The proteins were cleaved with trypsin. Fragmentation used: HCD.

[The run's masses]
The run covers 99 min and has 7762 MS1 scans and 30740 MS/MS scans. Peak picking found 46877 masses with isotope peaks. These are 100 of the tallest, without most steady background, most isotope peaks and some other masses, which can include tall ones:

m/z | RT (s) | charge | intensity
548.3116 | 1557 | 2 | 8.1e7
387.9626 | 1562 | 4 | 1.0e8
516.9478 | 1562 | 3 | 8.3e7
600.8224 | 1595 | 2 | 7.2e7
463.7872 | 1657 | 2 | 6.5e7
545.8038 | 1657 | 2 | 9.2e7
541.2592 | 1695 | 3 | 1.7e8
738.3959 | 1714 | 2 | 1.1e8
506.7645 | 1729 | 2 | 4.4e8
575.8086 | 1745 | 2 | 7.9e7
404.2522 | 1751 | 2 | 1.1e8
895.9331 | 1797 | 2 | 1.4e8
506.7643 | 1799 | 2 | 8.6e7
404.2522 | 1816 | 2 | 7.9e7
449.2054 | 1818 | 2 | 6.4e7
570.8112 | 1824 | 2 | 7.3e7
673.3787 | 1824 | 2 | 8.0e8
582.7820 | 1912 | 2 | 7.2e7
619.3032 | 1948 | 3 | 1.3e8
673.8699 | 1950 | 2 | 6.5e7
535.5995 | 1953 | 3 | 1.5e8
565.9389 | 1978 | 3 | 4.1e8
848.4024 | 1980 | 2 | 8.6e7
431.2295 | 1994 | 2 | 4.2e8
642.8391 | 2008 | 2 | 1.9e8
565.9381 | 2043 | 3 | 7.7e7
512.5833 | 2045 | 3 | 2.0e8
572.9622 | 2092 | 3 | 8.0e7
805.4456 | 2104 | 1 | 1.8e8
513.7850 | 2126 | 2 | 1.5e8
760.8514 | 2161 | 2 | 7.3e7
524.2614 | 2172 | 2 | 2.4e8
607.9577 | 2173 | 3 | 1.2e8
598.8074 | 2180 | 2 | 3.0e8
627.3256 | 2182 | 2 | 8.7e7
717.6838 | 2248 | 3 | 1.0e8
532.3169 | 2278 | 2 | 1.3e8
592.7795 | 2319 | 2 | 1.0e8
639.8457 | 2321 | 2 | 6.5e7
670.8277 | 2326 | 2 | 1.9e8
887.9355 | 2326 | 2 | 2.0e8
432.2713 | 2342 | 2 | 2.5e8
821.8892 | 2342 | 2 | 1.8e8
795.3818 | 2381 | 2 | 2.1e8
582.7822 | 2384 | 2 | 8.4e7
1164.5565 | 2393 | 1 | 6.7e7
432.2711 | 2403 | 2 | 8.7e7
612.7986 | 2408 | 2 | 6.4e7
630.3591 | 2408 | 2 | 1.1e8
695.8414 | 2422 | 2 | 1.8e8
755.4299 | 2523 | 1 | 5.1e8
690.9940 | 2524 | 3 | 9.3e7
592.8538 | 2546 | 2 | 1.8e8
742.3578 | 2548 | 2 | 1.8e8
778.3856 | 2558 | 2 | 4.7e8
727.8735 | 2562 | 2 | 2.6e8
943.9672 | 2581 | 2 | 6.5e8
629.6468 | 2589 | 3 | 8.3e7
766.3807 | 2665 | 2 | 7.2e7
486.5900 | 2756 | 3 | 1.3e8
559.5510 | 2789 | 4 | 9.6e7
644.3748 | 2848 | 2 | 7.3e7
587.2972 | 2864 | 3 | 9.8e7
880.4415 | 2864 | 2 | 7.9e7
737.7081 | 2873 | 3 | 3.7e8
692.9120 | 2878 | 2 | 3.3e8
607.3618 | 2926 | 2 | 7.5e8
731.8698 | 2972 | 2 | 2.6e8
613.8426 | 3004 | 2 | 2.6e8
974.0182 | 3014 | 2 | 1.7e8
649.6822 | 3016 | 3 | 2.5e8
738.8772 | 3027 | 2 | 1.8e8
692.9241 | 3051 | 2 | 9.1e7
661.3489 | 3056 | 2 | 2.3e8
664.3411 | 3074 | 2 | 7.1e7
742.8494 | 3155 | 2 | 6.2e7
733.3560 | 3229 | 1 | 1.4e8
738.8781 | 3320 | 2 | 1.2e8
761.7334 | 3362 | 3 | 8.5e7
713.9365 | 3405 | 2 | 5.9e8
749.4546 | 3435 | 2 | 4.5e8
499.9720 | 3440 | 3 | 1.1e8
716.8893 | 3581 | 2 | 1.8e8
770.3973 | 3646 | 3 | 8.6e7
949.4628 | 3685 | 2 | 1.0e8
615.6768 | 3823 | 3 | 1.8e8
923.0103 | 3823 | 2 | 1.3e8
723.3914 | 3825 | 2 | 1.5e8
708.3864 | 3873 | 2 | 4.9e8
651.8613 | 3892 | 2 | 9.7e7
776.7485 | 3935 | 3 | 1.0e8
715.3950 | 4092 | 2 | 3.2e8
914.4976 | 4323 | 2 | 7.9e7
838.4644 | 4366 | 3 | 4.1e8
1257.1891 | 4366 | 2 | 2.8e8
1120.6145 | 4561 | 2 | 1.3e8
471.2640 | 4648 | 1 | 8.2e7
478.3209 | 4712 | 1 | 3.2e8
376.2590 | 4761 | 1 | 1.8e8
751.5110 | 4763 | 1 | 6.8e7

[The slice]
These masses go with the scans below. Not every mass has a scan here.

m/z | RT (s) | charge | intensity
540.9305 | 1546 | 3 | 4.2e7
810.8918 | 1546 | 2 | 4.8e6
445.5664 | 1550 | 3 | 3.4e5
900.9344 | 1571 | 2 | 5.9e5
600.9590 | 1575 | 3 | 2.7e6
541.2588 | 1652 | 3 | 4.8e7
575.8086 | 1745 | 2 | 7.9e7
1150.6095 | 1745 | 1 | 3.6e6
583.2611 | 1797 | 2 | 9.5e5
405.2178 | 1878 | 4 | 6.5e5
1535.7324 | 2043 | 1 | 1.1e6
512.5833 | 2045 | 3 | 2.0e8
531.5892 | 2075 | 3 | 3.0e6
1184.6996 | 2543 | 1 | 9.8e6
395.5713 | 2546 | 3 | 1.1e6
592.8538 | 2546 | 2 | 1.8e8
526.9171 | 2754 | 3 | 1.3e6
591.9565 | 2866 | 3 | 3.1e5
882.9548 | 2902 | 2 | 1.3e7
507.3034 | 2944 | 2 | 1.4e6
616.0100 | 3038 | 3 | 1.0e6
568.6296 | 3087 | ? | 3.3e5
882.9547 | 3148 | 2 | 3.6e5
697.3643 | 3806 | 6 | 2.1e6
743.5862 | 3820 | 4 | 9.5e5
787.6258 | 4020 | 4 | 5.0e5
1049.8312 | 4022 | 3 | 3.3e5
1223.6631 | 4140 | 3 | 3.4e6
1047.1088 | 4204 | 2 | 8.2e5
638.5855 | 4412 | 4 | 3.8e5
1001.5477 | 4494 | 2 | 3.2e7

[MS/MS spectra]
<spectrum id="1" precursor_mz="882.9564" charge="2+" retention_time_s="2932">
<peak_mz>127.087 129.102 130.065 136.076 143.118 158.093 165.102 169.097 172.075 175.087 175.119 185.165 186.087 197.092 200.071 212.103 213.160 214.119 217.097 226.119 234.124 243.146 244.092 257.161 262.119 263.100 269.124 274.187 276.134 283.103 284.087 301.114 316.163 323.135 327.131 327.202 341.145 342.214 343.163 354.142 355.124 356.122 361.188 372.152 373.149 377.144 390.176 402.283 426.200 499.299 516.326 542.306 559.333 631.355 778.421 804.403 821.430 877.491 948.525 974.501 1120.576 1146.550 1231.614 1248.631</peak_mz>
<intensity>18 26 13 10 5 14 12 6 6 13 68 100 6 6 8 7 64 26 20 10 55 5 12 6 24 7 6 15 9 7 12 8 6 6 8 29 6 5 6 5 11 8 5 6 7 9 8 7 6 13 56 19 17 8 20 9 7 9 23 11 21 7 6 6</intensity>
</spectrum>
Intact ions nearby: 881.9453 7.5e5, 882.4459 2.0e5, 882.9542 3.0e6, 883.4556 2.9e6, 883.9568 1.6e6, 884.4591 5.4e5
Ranked matches:
1) IVNC(cam)QGNTVFDNKVR isolated at M+1 (prob. 90%)
Ion assignments: 185.165 a2, 175.119 y1, 213.160 b2, 516.326 y4, 327.202 b3, 214.119 int(VN), 778.421 y6, 274.187 y2, 158.093 y1-NH3, 499.299 y4-NH3, 877.491 y7, 377.144 int(FDN), 631.355 y5, 402.283 y3, 257.161 y2-NH3, 186.087 int(QG), 342.214 int(NKV), 243.146 int(NK)

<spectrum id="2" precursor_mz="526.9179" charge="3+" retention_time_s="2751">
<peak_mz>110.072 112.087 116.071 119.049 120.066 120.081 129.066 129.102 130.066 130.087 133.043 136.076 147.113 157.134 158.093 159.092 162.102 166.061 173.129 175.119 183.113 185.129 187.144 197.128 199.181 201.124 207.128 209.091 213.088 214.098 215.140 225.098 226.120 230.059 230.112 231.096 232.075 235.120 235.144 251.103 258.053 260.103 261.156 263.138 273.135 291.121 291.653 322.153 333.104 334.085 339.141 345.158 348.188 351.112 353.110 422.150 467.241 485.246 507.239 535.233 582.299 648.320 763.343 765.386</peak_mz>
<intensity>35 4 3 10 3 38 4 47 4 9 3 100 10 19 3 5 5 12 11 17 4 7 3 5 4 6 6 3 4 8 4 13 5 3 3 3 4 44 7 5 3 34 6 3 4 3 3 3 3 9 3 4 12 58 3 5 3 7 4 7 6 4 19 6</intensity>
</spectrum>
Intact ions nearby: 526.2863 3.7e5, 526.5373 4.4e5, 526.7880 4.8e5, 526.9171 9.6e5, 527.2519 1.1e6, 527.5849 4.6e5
Ranked matches:
1) (carb)-FC(cam)ALIDYAPHSNK (prob. 85%)
2) other (prob. 15%)
Ion assignments: 136.076 Y immonium, 351.112 b2, 129.102 y1-H2O, 235.120 int(PH), 120.081 F immonium, 110.072 H immonium, 763.343 b6, 157.134 int(AL-CO), 225.098 int(HS), 348.188 y3, 147.113 y1, 130.087 y1-NH3, 535.233 b4, 485.246 y4, 185.129 int(AL), 582.299 y5, 261.156 y2, 422.150 b3, 507.239 a4, 345.158 int(C(cam)AL), 648.320 b5, 232.075 int(C(cam)A), 333.104 b2-H2O, 133.043 C(cam) immonium, 467.241 y4-H2O, 291.653 y5++, 339.141 int(HSN), 322.153 int(PHS)

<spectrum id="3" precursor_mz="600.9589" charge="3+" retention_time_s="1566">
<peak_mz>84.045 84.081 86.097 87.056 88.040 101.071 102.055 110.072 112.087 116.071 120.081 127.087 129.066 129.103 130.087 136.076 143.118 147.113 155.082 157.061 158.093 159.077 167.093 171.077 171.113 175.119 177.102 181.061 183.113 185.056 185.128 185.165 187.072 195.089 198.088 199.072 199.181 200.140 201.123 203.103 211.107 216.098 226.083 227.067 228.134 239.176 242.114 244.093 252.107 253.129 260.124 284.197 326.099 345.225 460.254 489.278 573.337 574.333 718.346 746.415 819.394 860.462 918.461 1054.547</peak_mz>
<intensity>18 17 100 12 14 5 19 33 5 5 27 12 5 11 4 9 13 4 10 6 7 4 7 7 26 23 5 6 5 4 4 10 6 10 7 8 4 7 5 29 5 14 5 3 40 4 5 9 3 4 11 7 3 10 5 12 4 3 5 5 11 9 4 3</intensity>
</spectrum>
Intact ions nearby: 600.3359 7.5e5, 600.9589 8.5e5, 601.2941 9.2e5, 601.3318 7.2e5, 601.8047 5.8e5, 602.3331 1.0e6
Ranked matches:
1) NEDAGFIGHNTATNIAR (prob. 90%)
Ion assignments: 86.097 L/I immonium, 110.072 H immonium, 120.081 F immonium, 175.119 y1, 102.055 E immonium, 84.045 E-H2O immonium, 216.098 a2, 88.040 D immonium, 87.056 a1, 244.093 b2, 860.462 y8, 158.093 y1-NH3, 226.083 b2-H2O, 112.087 R-NH3 immonium, 746.415 y7, 227.067 b2-NH3, 574.333 y5, 1054.547 y10

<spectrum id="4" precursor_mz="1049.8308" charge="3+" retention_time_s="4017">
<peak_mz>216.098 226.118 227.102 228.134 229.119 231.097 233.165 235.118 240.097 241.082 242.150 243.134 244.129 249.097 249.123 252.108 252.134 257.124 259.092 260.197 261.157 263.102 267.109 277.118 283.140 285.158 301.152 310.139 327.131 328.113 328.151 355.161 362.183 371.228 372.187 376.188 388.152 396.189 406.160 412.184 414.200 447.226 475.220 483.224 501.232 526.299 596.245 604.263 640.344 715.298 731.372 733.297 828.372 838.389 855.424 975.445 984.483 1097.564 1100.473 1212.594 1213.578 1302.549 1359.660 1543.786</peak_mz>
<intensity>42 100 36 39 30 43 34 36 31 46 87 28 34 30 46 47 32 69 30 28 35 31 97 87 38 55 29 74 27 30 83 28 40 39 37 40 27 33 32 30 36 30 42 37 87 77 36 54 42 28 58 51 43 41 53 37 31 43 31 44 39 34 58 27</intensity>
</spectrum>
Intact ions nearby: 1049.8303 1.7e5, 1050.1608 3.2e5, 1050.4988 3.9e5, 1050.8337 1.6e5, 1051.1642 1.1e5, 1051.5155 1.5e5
Ranked matches:
1) DKGAEPTEFEESVGQALFDLENTNHELK (prob. 99%)
Ion assignments: 226.118 b2-H2O, 501.232 b5, 328.151 int(EPT), 526.299 y4, 310.139 int(EPT-H2O), 257.124 int(GQA), 1359.660 y11, 285.158 int(VGQ), 604.263 int(PTEFE), 855.424 y7, 1212.594 y10, 1097.564 y9, 828.372 b8, 475.220 int(PTEF), 640.344 y5, 838.389 b16++, 376.188 int(LFD), 371.228 y3-H2O, 283.140 b3-H2O, 372.187 b4, 483.224 b5-H2O, 975.445 b9, 227.102 b2-NH3, 1302.549 b12-H2O, 244.129 b2, 406.160 int(EFE), 984.483 y8, 447.226 int(ALFD), 301.152 b3, 355.161 b4-NH3, 260.197 y2, 388.152 int(EFE-H2O), 1543.786 y13

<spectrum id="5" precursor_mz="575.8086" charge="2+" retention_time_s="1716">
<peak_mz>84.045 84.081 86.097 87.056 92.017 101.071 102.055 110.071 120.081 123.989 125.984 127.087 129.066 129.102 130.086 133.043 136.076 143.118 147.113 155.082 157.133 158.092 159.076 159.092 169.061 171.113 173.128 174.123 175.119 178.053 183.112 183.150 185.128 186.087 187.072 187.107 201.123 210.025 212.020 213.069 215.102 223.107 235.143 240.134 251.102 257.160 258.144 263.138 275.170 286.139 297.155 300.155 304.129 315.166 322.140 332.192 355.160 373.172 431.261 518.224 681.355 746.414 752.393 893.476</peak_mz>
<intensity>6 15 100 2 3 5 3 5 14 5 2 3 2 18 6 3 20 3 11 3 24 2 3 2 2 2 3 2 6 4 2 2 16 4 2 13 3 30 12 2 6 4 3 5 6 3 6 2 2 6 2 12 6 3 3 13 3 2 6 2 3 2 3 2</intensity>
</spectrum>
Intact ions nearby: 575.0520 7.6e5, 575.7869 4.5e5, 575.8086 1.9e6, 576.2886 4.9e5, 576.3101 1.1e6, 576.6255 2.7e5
Ranked matches:
1) LADVASYVGQK (prob. 99%)
Ion assignments: 86.097 L/I immonium, 157.133 a2, 136.076 Y immonium, 129.102 y1-H2O, 185.128 b2, 84.081 K-NH3 immonium, 187.107 int(DV-CO), 332.192 y3, 300.155 b3, 147.113 y1, 258.144 y2-NH3, 215.102 int(DV), 84.045 Q-NH3 immonium, 304.129 int(ASY-H2O), 431.261 y4, 251.102 int(SY), 286.139 int(ADV), 130.086 y1-NH3, 101.071 Q immonium, 186.087 int(GQ), 223.107 int(SY-CO), 315.166 y3-NH3, 752.393 y7, 257.160 y2-H2O, 143.118 int(VA-CO), 159.076 int(AS), 235.143 int(YV-CO), 681.355 y6, 322.140 int(ASY), 187.072 int(AD), 171.113 int(VA), 158.092 int(GQ-CO), 263.138 int(YV), 373.172 int(DVAS), 275.170 y2

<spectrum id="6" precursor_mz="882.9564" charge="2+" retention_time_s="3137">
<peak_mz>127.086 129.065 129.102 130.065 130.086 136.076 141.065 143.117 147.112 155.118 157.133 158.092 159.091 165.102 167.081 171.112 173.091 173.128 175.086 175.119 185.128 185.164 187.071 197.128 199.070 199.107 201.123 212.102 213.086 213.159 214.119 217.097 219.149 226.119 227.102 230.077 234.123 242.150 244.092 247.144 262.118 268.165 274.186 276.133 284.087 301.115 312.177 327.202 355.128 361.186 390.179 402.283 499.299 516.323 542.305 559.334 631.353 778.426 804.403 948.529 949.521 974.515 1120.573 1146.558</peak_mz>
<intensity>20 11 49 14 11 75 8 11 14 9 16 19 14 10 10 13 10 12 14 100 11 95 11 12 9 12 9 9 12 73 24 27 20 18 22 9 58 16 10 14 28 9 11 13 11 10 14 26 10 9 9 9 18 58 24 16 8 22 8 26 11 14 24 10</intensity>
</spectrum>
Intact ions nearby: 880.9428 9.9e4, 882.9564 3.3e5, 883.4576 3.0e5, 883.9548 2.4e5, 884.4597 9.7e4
Ranked matches:
1) IVNC(cam)QGNTVFDNKVR isolated at M+1 (prob. 90%)
Ion assignments: 175.119 y1, 185.164 a2, 213.159 b2, 516.323 y4, 327.202 b3, 778.426 y6, 158.092 y1-NH3, 499.299 y4-NH3, 274.186 y2, 402.283 y3, 631.353 y5

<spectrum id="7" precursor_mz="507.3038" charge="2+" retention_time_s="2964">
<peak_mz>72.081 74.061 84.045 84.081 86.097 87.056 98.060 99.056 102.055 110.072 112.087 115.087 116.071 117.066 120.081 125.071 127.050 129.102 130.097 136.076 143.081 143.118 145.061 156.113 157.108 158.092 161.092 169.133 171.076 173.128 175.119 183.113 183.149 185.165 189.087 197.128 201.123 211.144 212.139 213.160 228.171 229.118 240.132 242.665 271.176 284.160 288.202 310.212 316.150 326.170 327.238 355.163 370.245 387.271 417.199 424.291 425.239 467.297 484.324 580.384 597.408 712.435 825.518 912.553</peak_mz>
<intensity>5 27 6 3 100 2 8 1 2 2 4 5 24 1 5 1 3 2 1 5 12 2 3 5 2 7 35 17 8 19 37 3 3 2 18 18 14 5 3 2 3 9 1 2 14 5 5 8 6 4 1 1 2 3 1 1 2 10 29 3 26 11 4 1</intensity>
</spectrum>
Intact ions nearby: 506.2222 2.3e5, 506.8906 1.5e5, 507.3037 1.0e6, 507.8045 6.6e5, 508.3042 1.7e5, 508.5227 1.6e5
Ranked matches:
1) TSLDLPVLR (prob. 99%)
Ion assignments: 86.097 L/I immonium, 175.119 y1, 161.092 a2, 484.324 y4, 74.061 a1, 597.408 y5, 173.128 int(SL-CO), 197.128 int(PV), 189.087 b2, 169.133 int(PV-CO), 201.123 int(SL), 271.176 y2-NH3, 712.435 y6, 467.297 y4-NH3, 229.118 int(LD), 171.076 b2-H2O, 310.212 int(LPV), 158.092 y1-NH3, 316.150 int(SLD), 211.144 int(LP), 72.081 V immonium, 284.160 b3-H2O, 288.202 y2, 326.170 int(DLP), 112.087 R-NH3 immonium, 825.518 y7, 183.113 int(SL-H2O), 387.271 y3, 183.149 int(LP-CO), 580.384 y5-NH3, 242.665 y4++, 157.108 y1-H2O, 185.165 int(VL-CO), 213.160 int(VL), 370.245 y3-NH3, 425.239 int(DLPV), 912.553 y8, 417.199 b4

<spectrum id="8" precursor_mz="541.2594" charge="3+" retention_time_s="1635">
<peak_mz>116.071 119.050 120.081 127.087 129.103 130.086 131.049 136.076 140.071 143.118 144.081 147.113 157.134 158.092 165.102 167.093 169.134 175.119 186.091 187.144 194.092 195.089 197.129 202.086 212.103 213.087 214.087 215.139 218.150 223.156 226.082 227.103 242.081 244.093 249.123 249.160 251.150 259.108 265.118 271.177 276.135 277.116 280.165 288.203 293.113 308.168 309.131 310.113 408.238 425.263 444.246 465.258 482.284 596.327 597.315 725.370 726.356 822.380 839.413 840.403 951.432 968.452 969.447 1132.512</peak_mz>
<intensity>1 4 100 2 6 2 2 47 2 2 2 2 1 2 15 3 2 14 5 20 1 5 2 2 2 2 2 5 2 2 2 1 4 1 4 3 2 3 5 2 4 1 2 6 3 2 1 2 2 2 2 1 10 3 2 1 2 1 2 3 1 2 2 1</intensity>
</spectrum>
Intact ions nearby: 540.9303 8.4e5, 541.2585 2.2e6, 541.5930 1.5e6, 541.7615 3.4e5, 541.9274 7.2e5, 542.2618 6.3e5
Ranked matches:
1) FQTLYENEN(deam)GHIR (prob. 50%)
2) FQTLYEN(deam)ENGHIR (prob. 35%)
3) other (prob. 15%)
Same sequence; the site is what is uncertain.
Ion assignments under the best match: 120.081 F immonium, 136.076 Y immonium, 187.144 int(TL-CO), 175.119 y1, 482.284 y4, 288.203 y2, 195.089 int(GH), 265.118 int(YE-CO), 215.139 int(TL), 276.135 b2, 259.108 b2-NH3, 167.093 int(GH-CO), 293.113 int(YE), 840.403 y7, 597.315 y5, 223.156 int(HI-CO), 158.092 y1-NH3, 226.082 int(EN-H2O), 251.150 int(HI), 425.263 y3, 969.447 y8, 408.238 y3-NH3, 310.113 int(N(deam)GH), 197.129 int(TL-H2O), 271.177 y2-NH3, 726.356 y6, 244.093 int(EN), 822.380 y7-H2O, 465.258 y4-NH3, 951.432 y8-H2O, 1132.512 y9

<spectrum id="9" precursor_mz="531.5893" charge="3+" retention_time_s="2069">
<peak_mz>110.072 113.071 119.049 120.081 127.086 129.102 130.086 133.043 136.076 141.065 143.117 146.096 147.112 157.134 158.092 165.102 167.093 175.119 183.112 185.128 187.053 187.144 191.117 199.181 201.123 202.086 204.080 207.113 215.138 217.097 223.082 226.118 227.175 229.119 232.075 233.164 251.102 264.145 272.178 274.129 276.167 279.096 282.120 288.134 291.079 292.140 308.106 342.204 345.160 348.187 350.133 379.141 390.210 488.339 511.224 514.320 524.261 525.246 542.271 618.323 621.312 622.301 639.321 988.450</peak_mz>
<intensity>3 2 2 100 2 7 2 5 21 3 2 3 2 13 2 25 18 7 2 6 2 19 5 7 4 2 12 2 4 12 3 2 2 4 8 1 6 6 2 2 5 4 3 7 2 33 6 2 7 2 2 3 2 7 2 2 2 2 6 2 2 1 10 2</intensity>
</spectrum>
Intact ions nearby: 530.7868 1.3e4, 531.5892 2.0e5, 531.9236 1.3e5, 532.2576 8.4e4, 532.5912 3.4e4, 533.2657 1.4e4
Ranked matches:
1) FC(cam)ALIDYAPH(cam)SNK (prob. 75%)
2) other (prob. 25%)
Ion assignments: 120.081 F immonium, 136.076 Y immonium, 639.321 y5, 129.102 y1-H2O, 345.160 int(C(cam)AL), 308.106 b2, 542.271 y4, 133.043 C(cam) immonium, 110.072 H immonium, 379.141 b3, 130.086 y1-NH3, 348.187 y3, 147.112 y1, 988.450 y8, 524.261 y4-H2O, 621.312 y5-H2O, 525.246 y4-NH3, 342.204 int(LID), 350.133 int(DYA), 622.301 y5-NH3

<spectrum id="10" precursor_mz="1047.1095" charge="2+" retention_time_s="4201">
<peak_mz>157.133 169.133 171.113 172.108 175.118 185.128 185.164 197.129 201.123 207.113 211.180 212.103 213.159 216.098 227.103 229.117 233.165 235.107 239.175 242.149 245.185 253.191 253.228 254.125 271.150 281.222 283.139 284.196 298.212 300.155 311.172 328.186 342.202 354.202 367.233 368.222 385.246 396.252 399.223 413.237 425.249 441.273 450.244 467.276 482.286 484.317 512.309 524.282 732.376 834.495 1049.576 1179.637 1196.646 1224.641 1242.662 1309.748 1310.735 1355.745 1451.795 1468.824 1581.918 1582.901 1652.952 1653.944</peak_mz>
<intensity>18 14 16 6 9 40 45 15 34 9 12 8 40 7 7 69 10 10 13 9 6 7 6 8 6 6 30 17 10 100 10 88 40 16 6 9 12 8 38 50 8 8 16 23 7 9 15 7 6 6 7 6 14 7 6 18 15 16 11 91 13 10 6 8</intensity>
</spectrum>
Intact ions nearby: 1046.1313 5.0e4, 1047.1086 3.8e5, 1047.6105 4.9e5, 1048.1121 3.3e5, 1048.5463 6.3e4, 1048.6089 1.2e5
Ranked matches:
1) VLDLAIPVNRPGQLQSFLL (prob. 25%)
2) VLDLAIPVNRPGQIQSFLL (prob. 25%)
3) VLDLALPVNRPGQLQSFLL (prob. 25%)
4) other (prob. 25%)
The sequence fits with Ile and with Leu.
Ion assignments under the best match: 300.155 int(DLA), 1468.824 y13, 328.186 b3, 413.237 int(LDLA), 185.164 a2, 342.202 int(LDL), 213.159 b2, 283.139 int(PGQ), 512.309 b5, 1581.918 y14, 1451.795 y13-NH3, 298.212 int(LAI), 311.172 int(PVN), 484.317 a5, 441.273 b4, 1653.944 y15 M+1, 524.282 int(PGQLQ), 245.185 y2, 1652.952 y15

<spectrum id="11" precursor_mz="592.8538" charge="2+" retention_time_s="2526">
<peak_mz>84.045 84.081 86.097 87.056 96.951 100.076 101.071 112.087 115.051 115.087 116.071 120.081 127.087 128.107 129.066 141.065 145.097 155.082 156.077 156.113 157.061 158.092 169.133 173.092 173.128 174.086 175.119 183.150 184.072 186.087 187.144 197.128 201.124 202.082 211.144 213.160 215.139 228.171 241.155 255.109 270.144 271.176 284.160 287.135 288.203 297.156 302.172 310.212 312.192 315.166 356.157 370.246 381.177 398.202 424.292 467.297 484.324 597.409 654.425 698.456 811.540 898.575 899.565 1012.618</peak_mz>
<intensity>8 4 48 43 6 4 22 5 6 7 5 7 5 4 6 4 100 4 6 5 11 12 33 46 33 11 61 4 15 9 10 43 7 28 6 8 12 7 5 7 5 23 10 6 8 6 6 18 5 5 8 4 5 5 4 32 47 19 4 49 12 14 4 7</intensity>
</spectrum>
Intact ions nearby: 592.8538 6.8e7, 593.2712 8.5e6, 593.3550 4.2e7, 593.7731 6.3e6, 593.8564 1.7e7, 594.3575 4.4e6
Ranked matches:
1) TANSLTLPVLR (prob. 99%)
Ion assignments: 145.097 a2, 175.119 y1, 698.456 y6, 86.097 L/I immonium, 484.324 y4, 173.092 b2, 87.056 N immonium, 197.128 int(PV), 173.128 int(SL-CO), 169.133 int(PV-CO), 467.297 y4-NH3, 202.082 int(NS), 271.176 y2-NH3, 597.409 y5, 310.212 int(LPV), 184.072 int(NS-H2O), 898.575 y8, 811.540 y7, 158.092 y1-NH3, 215.139 int(LT), 174.086 int(NS-CO), 284.160 int(SLT-H2O), 187.144 int(LT-CO), 186.087 int(AN), 288.203 y2, 213.160 int(VL), 356.157 b4-H2O, 201.124 int(SL), 1012.618 y9, 302.172 int(SLT), 287.135 b3, 211.144 int(LP), 297.156 int(NSL-H2O), 112.087 R-NH3 immonium, 312.192 int(TLP), 315.166 int(NSL), 183.150 int(LP-CO), 370.246 y3-NH3, 155.082 b2-H2O

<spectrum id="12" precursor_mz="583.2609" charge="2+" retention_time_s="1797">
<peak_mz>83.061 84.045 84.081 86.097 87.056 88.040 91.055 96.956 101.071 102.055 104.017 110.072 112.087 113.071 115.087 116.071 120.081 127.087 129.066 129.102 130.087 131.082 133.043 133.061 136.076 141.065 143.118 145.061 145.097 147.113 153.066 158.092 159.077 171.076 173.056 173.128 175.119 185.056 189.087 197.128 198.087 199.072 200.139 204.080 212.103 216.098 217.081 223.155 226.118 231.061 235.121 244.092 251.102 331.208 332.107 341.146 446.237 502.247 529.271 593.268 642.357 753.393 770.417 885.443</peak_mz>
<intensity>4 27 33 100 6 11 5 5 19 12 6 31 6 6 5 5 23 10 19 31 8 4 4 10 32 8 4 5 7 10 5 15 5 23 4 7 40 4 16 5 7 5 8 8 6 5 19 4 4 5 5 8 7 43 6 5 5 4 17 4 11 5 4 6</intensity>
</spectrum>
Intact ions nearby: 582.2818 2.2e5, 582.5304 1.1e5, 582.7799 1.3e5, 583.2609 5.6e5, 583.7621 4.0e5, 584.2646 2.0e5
Ranked matches:
1) TDDQIM(ox)DGVR (prob. 99%)
Ion assignments: 86.097 L/I immonium, 331.208 y3, 175.119 y1, 84.045 Q-NH3 immonium, 217.081 b2, 101.071 Q immonium, 529.271 y5-CH4SO, 189.087 a2, 158.092 y1-NH3, 642.357 y6-CH4SO, 88.040 D immonium, 112.087 R-NH3 immonium, 885.443 y8-CH4SO, 332.107 b3, 446.237 y4, 199.072 b2-H2O, 593.268 y5, 770.417 y7-CH4SO

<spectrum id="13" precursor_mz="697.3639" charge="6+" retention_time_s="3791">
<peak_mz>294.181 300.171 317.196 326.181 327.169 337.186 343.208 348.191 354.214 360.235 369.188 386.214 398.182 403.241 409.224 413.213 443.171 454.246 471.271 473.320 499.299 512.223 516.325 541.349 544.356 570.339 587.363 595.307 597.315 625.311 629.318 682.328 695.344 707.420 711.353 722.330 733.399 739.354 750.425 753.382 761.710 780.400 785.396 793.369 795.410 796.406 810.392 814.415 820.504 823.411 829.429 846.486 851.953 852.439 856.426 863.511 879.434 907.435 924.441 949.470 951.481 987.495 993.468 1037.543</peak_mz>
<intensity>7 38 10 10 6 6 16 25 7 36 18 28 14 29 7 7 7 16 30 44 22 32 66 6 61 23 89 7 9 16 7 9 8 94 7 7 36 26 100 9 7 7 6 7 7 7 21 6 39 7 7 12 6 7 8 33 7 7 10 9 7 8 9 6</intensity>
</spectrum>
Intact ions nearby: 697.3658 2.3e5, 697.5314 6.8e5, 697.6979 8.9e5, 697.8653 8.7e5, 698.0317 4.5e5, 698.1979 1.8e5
Ranked matches: unidentified

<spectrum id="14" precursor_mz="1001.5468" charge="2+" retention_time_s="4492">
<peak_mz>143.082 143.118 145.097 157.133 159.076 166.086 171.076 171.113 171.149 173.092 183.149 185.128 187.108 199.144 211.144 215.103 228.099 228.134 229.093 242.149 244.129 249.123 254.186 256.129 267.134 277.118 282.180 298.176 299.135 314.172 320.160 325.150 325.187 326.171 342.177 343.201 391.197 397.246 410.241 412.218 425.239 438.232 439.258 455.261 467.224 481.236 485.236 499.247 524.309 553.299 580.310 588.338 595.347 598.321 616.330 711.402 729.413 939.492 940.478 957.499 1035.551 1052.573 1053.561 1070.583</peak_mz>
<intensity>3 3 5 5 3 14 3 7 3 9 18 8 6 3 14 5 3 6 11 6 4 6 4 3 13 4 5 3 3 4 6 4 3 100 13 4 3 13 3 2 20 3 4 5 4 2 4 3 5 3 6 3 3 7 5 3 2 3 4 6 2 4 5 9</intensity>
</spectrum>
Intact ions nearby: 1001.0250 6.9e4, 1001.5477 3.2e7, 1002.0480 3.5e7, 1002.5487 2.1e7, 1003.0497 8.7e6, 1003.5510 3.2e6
Ranked matches:
1) LAGTSSVINNLPLDVVAATF (prob. 90%)
Ion assignments: 326.171 int(PLD), 425.239 int(PLDV), 166.086 y1, 342.177 int(INN), 267.134 y2, 1070.583 b11, 185.128 b2, 598.321 b7-H2O, 249.123 y2-H2O, 957.499 b10, 242.149 b3, 320.160 y3-H2O, 455.261 int(INNL), 157.133 a2, 524.309 int(PLDVV), 1053.561 b11-NH3, 616.330 b7, 343.201 b4, 439.258 int(LPLD), 940.478 b10-NH3, 1052.573 b11-H2O, 244.129 int(AAT), 314.172 int(DVV), 325.187 b4-H2O, 391.197 y4-H2O, 939.492 b10-H2O, 711.402 b8-H2O, 499.247 b6-H2O, 595.347 int(PLDVVA), 588.338 a7, 729.413 b8, 412.218 b5-H2O

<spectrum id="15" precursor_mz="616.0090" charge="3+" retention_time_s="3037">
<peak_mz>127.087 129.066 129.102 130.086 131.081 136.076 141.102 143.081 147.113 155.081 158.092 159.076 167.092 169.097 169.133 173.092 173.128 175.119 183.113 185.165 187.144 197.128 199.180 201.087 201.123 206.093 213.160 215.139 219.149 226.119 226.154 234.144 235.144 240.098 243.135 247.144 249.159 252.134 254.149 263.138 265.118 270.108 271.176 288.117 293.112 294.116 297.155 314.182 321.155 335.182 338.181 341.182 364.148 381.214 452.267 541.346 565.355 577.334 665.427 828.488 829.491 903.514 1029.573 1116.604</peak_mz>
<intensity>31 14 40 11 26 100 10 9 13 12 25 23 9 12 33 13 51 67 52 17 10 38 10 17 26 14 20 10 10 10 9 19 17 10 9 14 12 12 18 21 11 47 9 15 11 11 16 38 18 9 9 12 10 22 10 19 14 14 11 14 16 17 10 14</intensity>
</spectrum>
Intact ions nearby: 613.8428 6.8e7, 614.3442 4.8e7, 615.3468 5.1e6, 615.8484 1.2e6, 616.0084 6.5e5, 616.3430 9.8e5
Ranked matches:
1) AAK(carb)VLEQLSGQTPVFSK (prob. 40%)
2) other (prob. 60%)
Ion assignments: 129.102 y1-H2O, 314.182 b3, 381.214 y3, 234.144 y2, 297.155 b3-NH3, 577.334 y5, 147.113 y1, 130.086 y1-NH3, 143.081 b2

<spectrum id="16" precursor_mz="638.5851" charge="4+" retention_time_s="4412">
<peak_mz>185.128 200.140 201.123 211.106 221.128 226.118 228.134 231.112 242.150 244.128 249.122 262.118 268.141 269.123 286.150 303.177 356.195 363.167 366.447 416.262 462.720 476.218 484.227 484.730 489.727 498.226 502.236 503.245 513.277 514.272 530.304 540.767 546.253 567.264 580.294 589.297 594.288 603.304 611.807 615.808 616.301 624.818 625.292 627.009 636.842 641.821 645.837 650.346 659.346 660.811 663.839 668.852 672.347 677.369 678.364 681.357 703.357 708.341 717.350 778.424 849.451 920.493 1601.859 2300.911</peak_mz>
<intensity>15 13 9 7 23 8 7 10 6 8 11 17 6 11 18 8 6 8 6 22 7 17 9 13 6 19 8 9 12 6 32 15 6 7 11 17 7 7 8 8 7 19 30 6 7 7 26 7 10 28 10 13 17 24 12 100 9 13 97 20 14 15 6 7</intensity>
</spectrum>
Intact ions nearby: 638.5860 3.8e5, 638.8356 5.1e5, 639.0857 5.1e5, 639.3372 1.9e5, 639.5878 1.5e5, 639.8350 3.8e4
Ranked matches:
1) IASSETASVSAPSASSLRNQTNRSK isolated at M+2 (prob. 45%)
2) other (prob. 55%)
Ion assignments: 681.357 y12++, 645.837 y11++, 185.128 b2, 303.177 y5++, 636.842 y11-H2O++

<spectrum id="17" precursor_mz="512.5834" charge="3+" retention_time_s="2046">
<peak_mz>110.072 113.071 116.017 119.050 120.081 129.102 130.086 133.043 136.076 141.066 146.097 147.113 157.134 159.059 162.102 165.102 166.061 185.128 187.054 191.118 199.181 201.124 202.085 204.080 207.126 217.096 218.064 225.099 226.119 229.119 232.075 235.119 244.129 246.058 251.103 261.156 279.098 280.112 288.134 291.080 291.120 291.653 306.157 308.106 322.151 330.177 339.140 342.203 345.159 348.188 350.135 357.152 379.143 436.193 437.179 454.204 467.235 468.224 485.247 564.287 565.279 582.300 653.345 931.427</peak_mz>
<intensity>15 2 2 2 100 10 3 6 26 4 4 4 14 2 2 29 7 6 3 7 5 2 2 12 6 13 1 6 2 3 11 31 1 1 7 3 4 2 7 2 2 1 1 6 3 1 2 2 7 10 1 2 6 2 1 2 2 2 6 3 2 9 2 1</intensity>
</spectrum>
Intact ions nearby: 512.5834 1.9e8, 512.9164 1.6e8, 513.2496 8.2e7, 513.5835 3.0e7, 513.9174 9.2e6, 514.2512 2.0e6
Compared with scan 2, this peptide measures about 43.00 Da lighter. The peaks in common include that scan's y1, y2, y3, y4, y5 and y5++. Moved by the same mass: scan 2's b2 to 308.106, b3 to 379.143.
Ranked matches:
1) FC(cam)ALIDYAPHSNK (prob. 99%)
Ion assignments: 120.081 F immonium, 235.119 int(PH), 136.076 Y immonium, 110.072 H immonium, 157.134 int(AL-CO), 204.080 int(C(cam)A-CO), 232.075 int(C(cam)A), 348.188 y3, 129.102 y1-H2O, 582.300 y5, 251.103 int(DY-CO), 345.159 int(C(cam)AL), 308.106 b2, 207.126 int(PH-CO), 485.247 y4, 133.043 C(cam) immonium, 185.128 int(AL), 225.099 int(HS), 379.143 b3, 147.113 y1, 279.098 int(DY), 322.151 int(PHS), 229.119 int(ID), 130.086 y1-NH3, 564.287 y5-H2O, 261.156 y2, 467.235 y4-H2O, 565.279 y5-NH3, 436.193 int(PHSN), 280.112 a2, 339.140 int(HSN), 201.124 int(ID-CO), 468.224 y4-NH3, 342.203 int(LID), 931.427 y8, 306.157 int(APH), 330.177 y3-H2O, 350.135 int(DYA), 291.653 y5++, 244.129 y2-NH3

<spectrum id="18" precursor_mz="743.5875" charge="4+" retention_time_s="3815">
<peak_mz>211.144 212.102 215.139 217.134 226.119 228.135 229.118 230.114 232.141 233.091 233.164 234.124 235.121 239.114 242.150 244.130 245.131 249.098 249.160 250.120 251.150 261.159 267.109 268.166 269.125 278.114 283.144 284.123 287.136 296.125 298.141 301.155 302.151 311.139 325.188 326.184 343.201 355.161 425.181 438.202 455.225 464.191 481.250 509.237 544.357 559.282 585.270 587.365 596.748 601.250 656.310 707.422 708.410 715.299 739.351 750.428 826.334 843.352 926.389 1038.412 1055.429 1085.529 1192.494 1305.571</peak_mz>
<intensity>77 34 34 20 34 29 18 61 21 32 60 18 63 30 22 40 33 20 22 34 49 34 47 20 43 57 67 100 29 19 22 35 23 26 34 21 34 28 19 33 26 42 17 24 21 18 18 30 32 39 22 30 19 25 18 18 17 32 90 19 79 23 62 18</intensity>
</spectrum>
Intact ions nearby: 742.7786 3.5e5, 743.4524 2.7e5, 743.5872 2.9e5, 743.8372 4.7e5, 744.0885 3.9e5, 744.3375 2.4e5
Ranked matches:
1) (carb)-APADKFYNYFLTQLHEM(ox)QNHC(cam)ER (prob. 35%)
2) APADK(carb)FYNYFLTQLHEM(ox)QNHC(cam)ER (prob. 5%)
3) other (prob. 60%)
Same sequence; the site is what is uncertain.
Ion assignments under the best match: 926.389 y7-CH4SO, 1055.429 y8-CH4SO, 283.144 b3, 1192.494 y9-CH4SO, 464.191 y3, 601.250 y4, 212.102 b2, 843.352 y6, 287.136 y2-NH3, 715.299 y5, 509.237 b5-NH3, 656.310 b6-NH3, 1305.571 y10-CH4SO, 826.334 y6-NH3

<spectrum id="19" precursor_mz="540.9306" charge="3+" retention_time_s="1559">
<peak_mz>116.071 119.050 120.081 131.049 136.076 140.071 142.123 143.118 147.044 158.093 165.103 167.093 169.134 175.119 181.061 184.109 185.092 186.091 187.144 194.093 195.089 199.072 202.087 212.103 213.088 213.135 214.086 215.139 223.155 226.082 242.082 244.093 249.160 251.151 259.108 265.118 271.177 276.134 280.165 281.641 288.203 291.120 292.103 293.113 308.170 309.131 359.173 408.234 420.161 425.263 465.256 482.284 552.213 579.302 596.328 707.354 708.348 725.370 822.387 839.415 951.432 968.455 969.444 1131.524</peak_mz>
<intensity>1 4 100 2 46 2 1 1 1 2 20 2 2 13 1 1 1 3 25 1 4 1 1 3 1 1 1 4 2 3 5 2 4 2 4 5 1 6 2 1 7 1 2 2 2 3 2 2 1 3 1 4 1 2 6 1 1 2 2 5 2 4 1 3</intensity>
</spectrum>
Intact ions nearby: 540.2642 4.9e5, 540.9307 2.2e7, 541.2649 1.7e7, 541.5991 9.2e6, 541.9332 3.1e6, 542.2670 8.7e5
Ranked matches:
1) FQTLYENENGHIR (prob. 99%)
Ion assignments: 120.081 F immonium, 136.076 Y immonium, 187.144 int(TL-CO), 175.119 y1, 288.203 y2, 596.328 y5, 276.134 b2, 839.415 y7, 265.118 int(YE-CO), 482.284 y4, 215.139 int(TL), 259.108 b2-NH3, 195.089 int(GH), 968.455 y8, 309.131 int(NGH), 425.263 y3, 1131.524 y9, 226.082 int(EN-H2O), 293.113 int(YE), 951.432 y8-NH3, 725.370 y6, 251.151 int(HI), 822.387 y7-NH3, 158.093 y1-NH3, 223.155 int(HI-CO), 167.093 int(GH-CO), 579.302 y5-NH3, 359.173 b3-H2O, 308.170 int(GHI), 244.093 int(EN), 408.234 y3-NH3, 707.354 y6-H2O, 271.177 y2-NH3, 465.256 y4-NH3, 708.348 y6-NH3, 213.135 y3++

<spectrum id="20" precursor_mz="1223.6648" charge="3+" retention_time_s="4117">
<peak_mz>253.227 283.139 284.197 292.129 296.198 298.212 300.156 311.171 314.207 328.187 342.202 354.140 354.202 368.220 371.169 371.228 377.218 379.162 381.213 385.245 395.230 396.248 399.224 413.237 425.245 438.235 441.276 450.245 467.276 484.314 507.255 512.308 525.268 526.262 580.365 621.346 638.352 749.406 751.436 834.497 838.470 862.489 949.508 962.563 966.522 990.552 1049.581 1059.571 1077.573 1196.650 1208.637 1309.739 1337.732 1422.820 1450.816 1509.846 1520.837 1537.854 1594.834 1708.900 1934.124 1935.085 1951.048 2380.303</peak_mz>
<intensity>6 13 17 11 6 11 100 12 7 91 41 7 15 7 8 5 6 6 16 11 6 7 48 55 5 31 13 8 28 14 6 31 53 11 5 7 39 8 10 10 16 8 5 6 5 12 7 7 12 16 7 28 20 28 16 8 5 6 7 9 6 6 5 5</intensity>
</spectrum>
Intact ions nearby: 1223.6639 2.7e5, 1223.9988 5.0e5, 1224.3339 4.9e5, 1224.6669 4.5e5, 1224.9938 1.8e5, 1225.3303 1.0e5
Ranked matches:
1) VLDLAIPVNRPGQIQSFLLSGNQNQQSILSGFSK (prob. 45%)
2) VLDLAIPVNRPGQLQSFLLSGNQNQQSILSGFSK (prob. 45%)
The sequence fits with Ile and with Leu.
Ion assignments under the best match: 300.156 int(DLA), 328.187 b3, 413.237 int(LDLA), 525.268 y5, 342.202 int(LDL), 638.352 y6, 438.235 y4, 512.308 b5, 467.276 int(PVNR), 838.470 y8, 381.213 y3, 484.314 a5, 441.276 b4, 283.139 int(PGQ), 311.171 int(PVN), 292.129 int(SGF), 298.212 int(LAI), 751.436 y7, 371.169 int(QNQ), 1208.637 y11, 621.346 int(PVNRPG), 314.207 int(LLS), 507.255 y5-H2O, 379.162 int(SGFS), 296.198 int(LLS-H2O), 966.522 y9, 371.228 int(LLSG), 949.508 y9-NH3

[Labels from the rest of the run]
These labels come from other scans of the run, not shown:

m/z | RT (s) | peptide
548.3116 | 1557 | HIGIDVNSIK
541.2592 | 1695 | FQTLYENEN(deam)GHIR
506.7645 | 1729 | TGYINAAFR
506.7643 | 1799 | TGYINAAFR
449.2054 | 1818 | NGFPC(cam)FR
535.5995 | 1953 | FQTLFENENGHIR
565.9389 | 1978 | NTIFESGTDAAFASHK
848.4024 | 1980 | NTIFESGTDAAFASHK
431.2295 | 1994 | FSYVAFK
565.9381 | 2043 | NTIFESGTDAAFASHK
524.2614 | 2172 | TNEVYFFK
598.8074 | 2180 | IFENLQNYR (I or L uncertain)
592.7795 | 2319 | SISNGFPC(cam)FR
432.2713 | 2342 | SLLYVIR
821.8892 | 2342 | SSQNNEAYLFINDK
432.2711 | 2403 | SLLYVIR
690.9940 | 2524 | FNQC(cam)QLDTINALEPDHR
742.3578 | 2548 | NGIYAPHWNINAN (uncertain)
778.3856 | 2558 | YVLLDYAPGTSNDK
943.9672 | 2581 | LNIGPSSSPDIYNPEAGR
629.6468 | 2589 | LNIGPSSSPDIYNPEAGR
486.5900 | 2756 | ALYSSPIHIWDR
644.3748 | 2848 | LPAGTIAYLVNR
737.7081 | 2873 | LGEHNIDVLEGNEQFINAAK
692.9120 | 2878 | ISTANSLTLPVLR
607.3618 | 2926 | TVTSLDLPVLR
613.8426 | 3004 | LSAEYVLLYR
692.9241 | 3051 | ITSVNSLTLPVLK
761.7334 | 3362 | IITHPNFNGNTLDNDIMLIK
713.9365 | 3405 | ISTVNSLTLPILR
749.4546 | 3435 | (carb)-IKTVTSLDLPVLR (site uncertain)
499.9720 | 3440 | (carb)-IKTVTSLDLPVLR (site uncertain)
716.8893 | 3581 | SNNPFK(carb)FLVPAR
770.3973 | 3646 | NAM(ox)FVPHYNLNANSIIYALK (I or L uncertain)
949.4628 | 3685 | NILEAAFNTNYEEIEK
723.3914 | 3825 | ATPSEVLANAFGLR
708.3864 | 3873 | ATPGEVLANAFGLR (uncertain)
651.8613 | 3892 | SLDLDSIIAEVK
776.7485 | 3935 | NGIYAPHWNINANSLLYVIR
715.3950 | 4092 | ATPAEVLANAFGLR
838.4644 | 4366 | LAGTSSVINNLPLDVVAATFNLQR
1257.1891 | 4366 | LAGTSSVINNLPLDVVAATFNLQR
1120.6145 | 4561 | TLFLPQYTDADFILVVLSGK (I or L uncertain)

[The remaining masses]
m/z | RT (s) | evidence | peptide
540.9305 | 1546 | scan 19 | FQTLYENENGHIR
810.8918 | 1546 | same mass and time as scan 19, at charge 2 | FQTLYENENGHIR
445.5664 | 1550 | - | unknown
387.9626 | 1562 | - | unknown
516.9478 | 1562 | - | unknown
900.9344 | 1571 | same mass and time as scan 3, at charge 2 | NEDAGFIGHNTATNIAR
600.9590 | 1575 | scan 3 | NEDAGFIGHNTATNIAR
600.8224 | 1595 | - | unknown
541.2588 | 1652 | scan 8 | FQTLYENEN(deam)GHIR (site uncertain)
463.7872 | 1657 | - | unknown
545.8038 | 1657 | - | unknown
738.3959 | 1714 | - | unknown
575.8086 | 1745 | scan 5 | LADVASYVGQK
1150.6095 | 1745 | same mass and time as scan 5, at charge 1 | LADVASYVGQK
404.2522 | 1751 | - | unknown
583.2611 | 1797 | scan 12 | TDDQIM(ox)DGVR
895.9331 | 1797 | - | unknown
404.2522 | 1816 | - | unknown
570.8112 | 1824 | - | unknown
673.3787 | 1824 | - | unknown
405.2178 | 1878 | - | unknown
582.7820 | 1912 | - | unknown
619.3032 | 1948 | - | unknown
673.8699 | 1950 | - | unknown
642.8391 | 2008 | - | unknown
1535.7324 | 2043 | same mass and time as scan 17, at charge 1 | FC(cam)ALIDYAPHSNK
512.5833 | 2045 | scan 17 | FC(cam)ALIDYAPHSNK
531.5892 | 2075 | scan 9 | FC(cam)ALIDYAPH(cam)SNK (uncertain)
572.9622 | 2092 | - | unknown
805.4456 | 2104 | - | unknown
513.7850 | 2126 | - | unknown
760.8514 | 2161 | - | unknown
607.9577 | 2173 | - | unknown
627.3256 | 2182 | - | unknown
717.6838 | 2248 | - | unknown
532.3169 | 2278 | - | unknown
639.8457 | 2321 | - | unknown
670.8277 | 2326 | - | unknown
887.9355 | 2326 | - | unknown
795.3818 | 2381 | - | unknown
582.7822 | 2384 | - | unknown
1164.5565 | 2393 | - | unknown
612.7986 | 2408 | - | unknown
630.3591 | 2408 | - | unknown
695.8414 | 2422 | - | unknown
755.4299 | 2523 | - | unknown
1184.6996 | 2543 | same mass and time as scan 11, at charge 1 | TANSLTLPVLR
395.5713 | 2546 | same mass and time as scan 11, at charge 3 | TANSLTLPVLR
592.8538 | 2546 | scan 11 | TANSLTLPVLR
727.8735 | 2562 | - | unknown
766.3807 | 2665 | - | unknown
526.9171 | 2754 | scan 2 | (carb)-FC(cam)ALIDYAPHSNK
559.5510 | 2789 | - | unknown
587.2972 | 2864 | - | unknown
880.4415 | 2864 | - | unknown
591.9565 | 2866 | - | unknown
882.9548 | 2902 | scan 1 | IVNC(cam)QGNTVFDNKVR isolated at M+1
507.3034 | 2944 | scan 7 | TSLDLPVLR
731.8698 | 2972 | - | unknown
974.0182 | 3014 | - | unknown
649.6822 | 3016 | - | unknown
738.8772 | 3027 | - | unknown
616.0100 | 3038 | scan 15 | AAK(carb)VLEQLSGQTPVFSK (only a guess)
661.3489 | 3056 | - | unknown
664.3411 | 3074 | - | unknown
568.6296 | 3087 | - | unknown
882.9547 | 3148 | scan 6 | IVNC(cam)QGNTVFDNKVR isolated at M+1
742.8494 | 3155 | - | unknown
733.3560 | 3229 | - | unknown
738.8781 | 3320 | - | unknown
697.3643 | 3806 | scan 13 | unknown
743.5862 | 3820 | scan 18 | (carb)-APADKFYNYFLTQLHEM(ox)QNHC(cam)ER (only a guess)
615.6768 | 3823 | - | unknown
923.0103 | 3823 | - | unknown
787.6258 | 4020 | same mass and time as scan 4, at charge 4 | DKGAEPTEFEESVGQALFDLENTNHELK
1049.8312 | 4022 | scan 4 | DKGAEPTEFEESVGQALFDLENTNHELK
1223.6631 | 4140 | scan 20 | VLDLAIPVNRPGQIQSFLLSGNQNQQSILSGFSK (I or L uncertain)
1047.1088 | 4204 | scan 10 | VLDLAIPVNRPGQLQSFLL (only a guess)
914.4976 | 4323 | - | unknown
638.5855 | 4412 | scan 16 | IASSETASVSAPSASSLRNQTNRSK isolated at M+2 (only a guess)
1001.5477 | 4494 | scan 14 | LAGTSSVINNLPLDVVAATF
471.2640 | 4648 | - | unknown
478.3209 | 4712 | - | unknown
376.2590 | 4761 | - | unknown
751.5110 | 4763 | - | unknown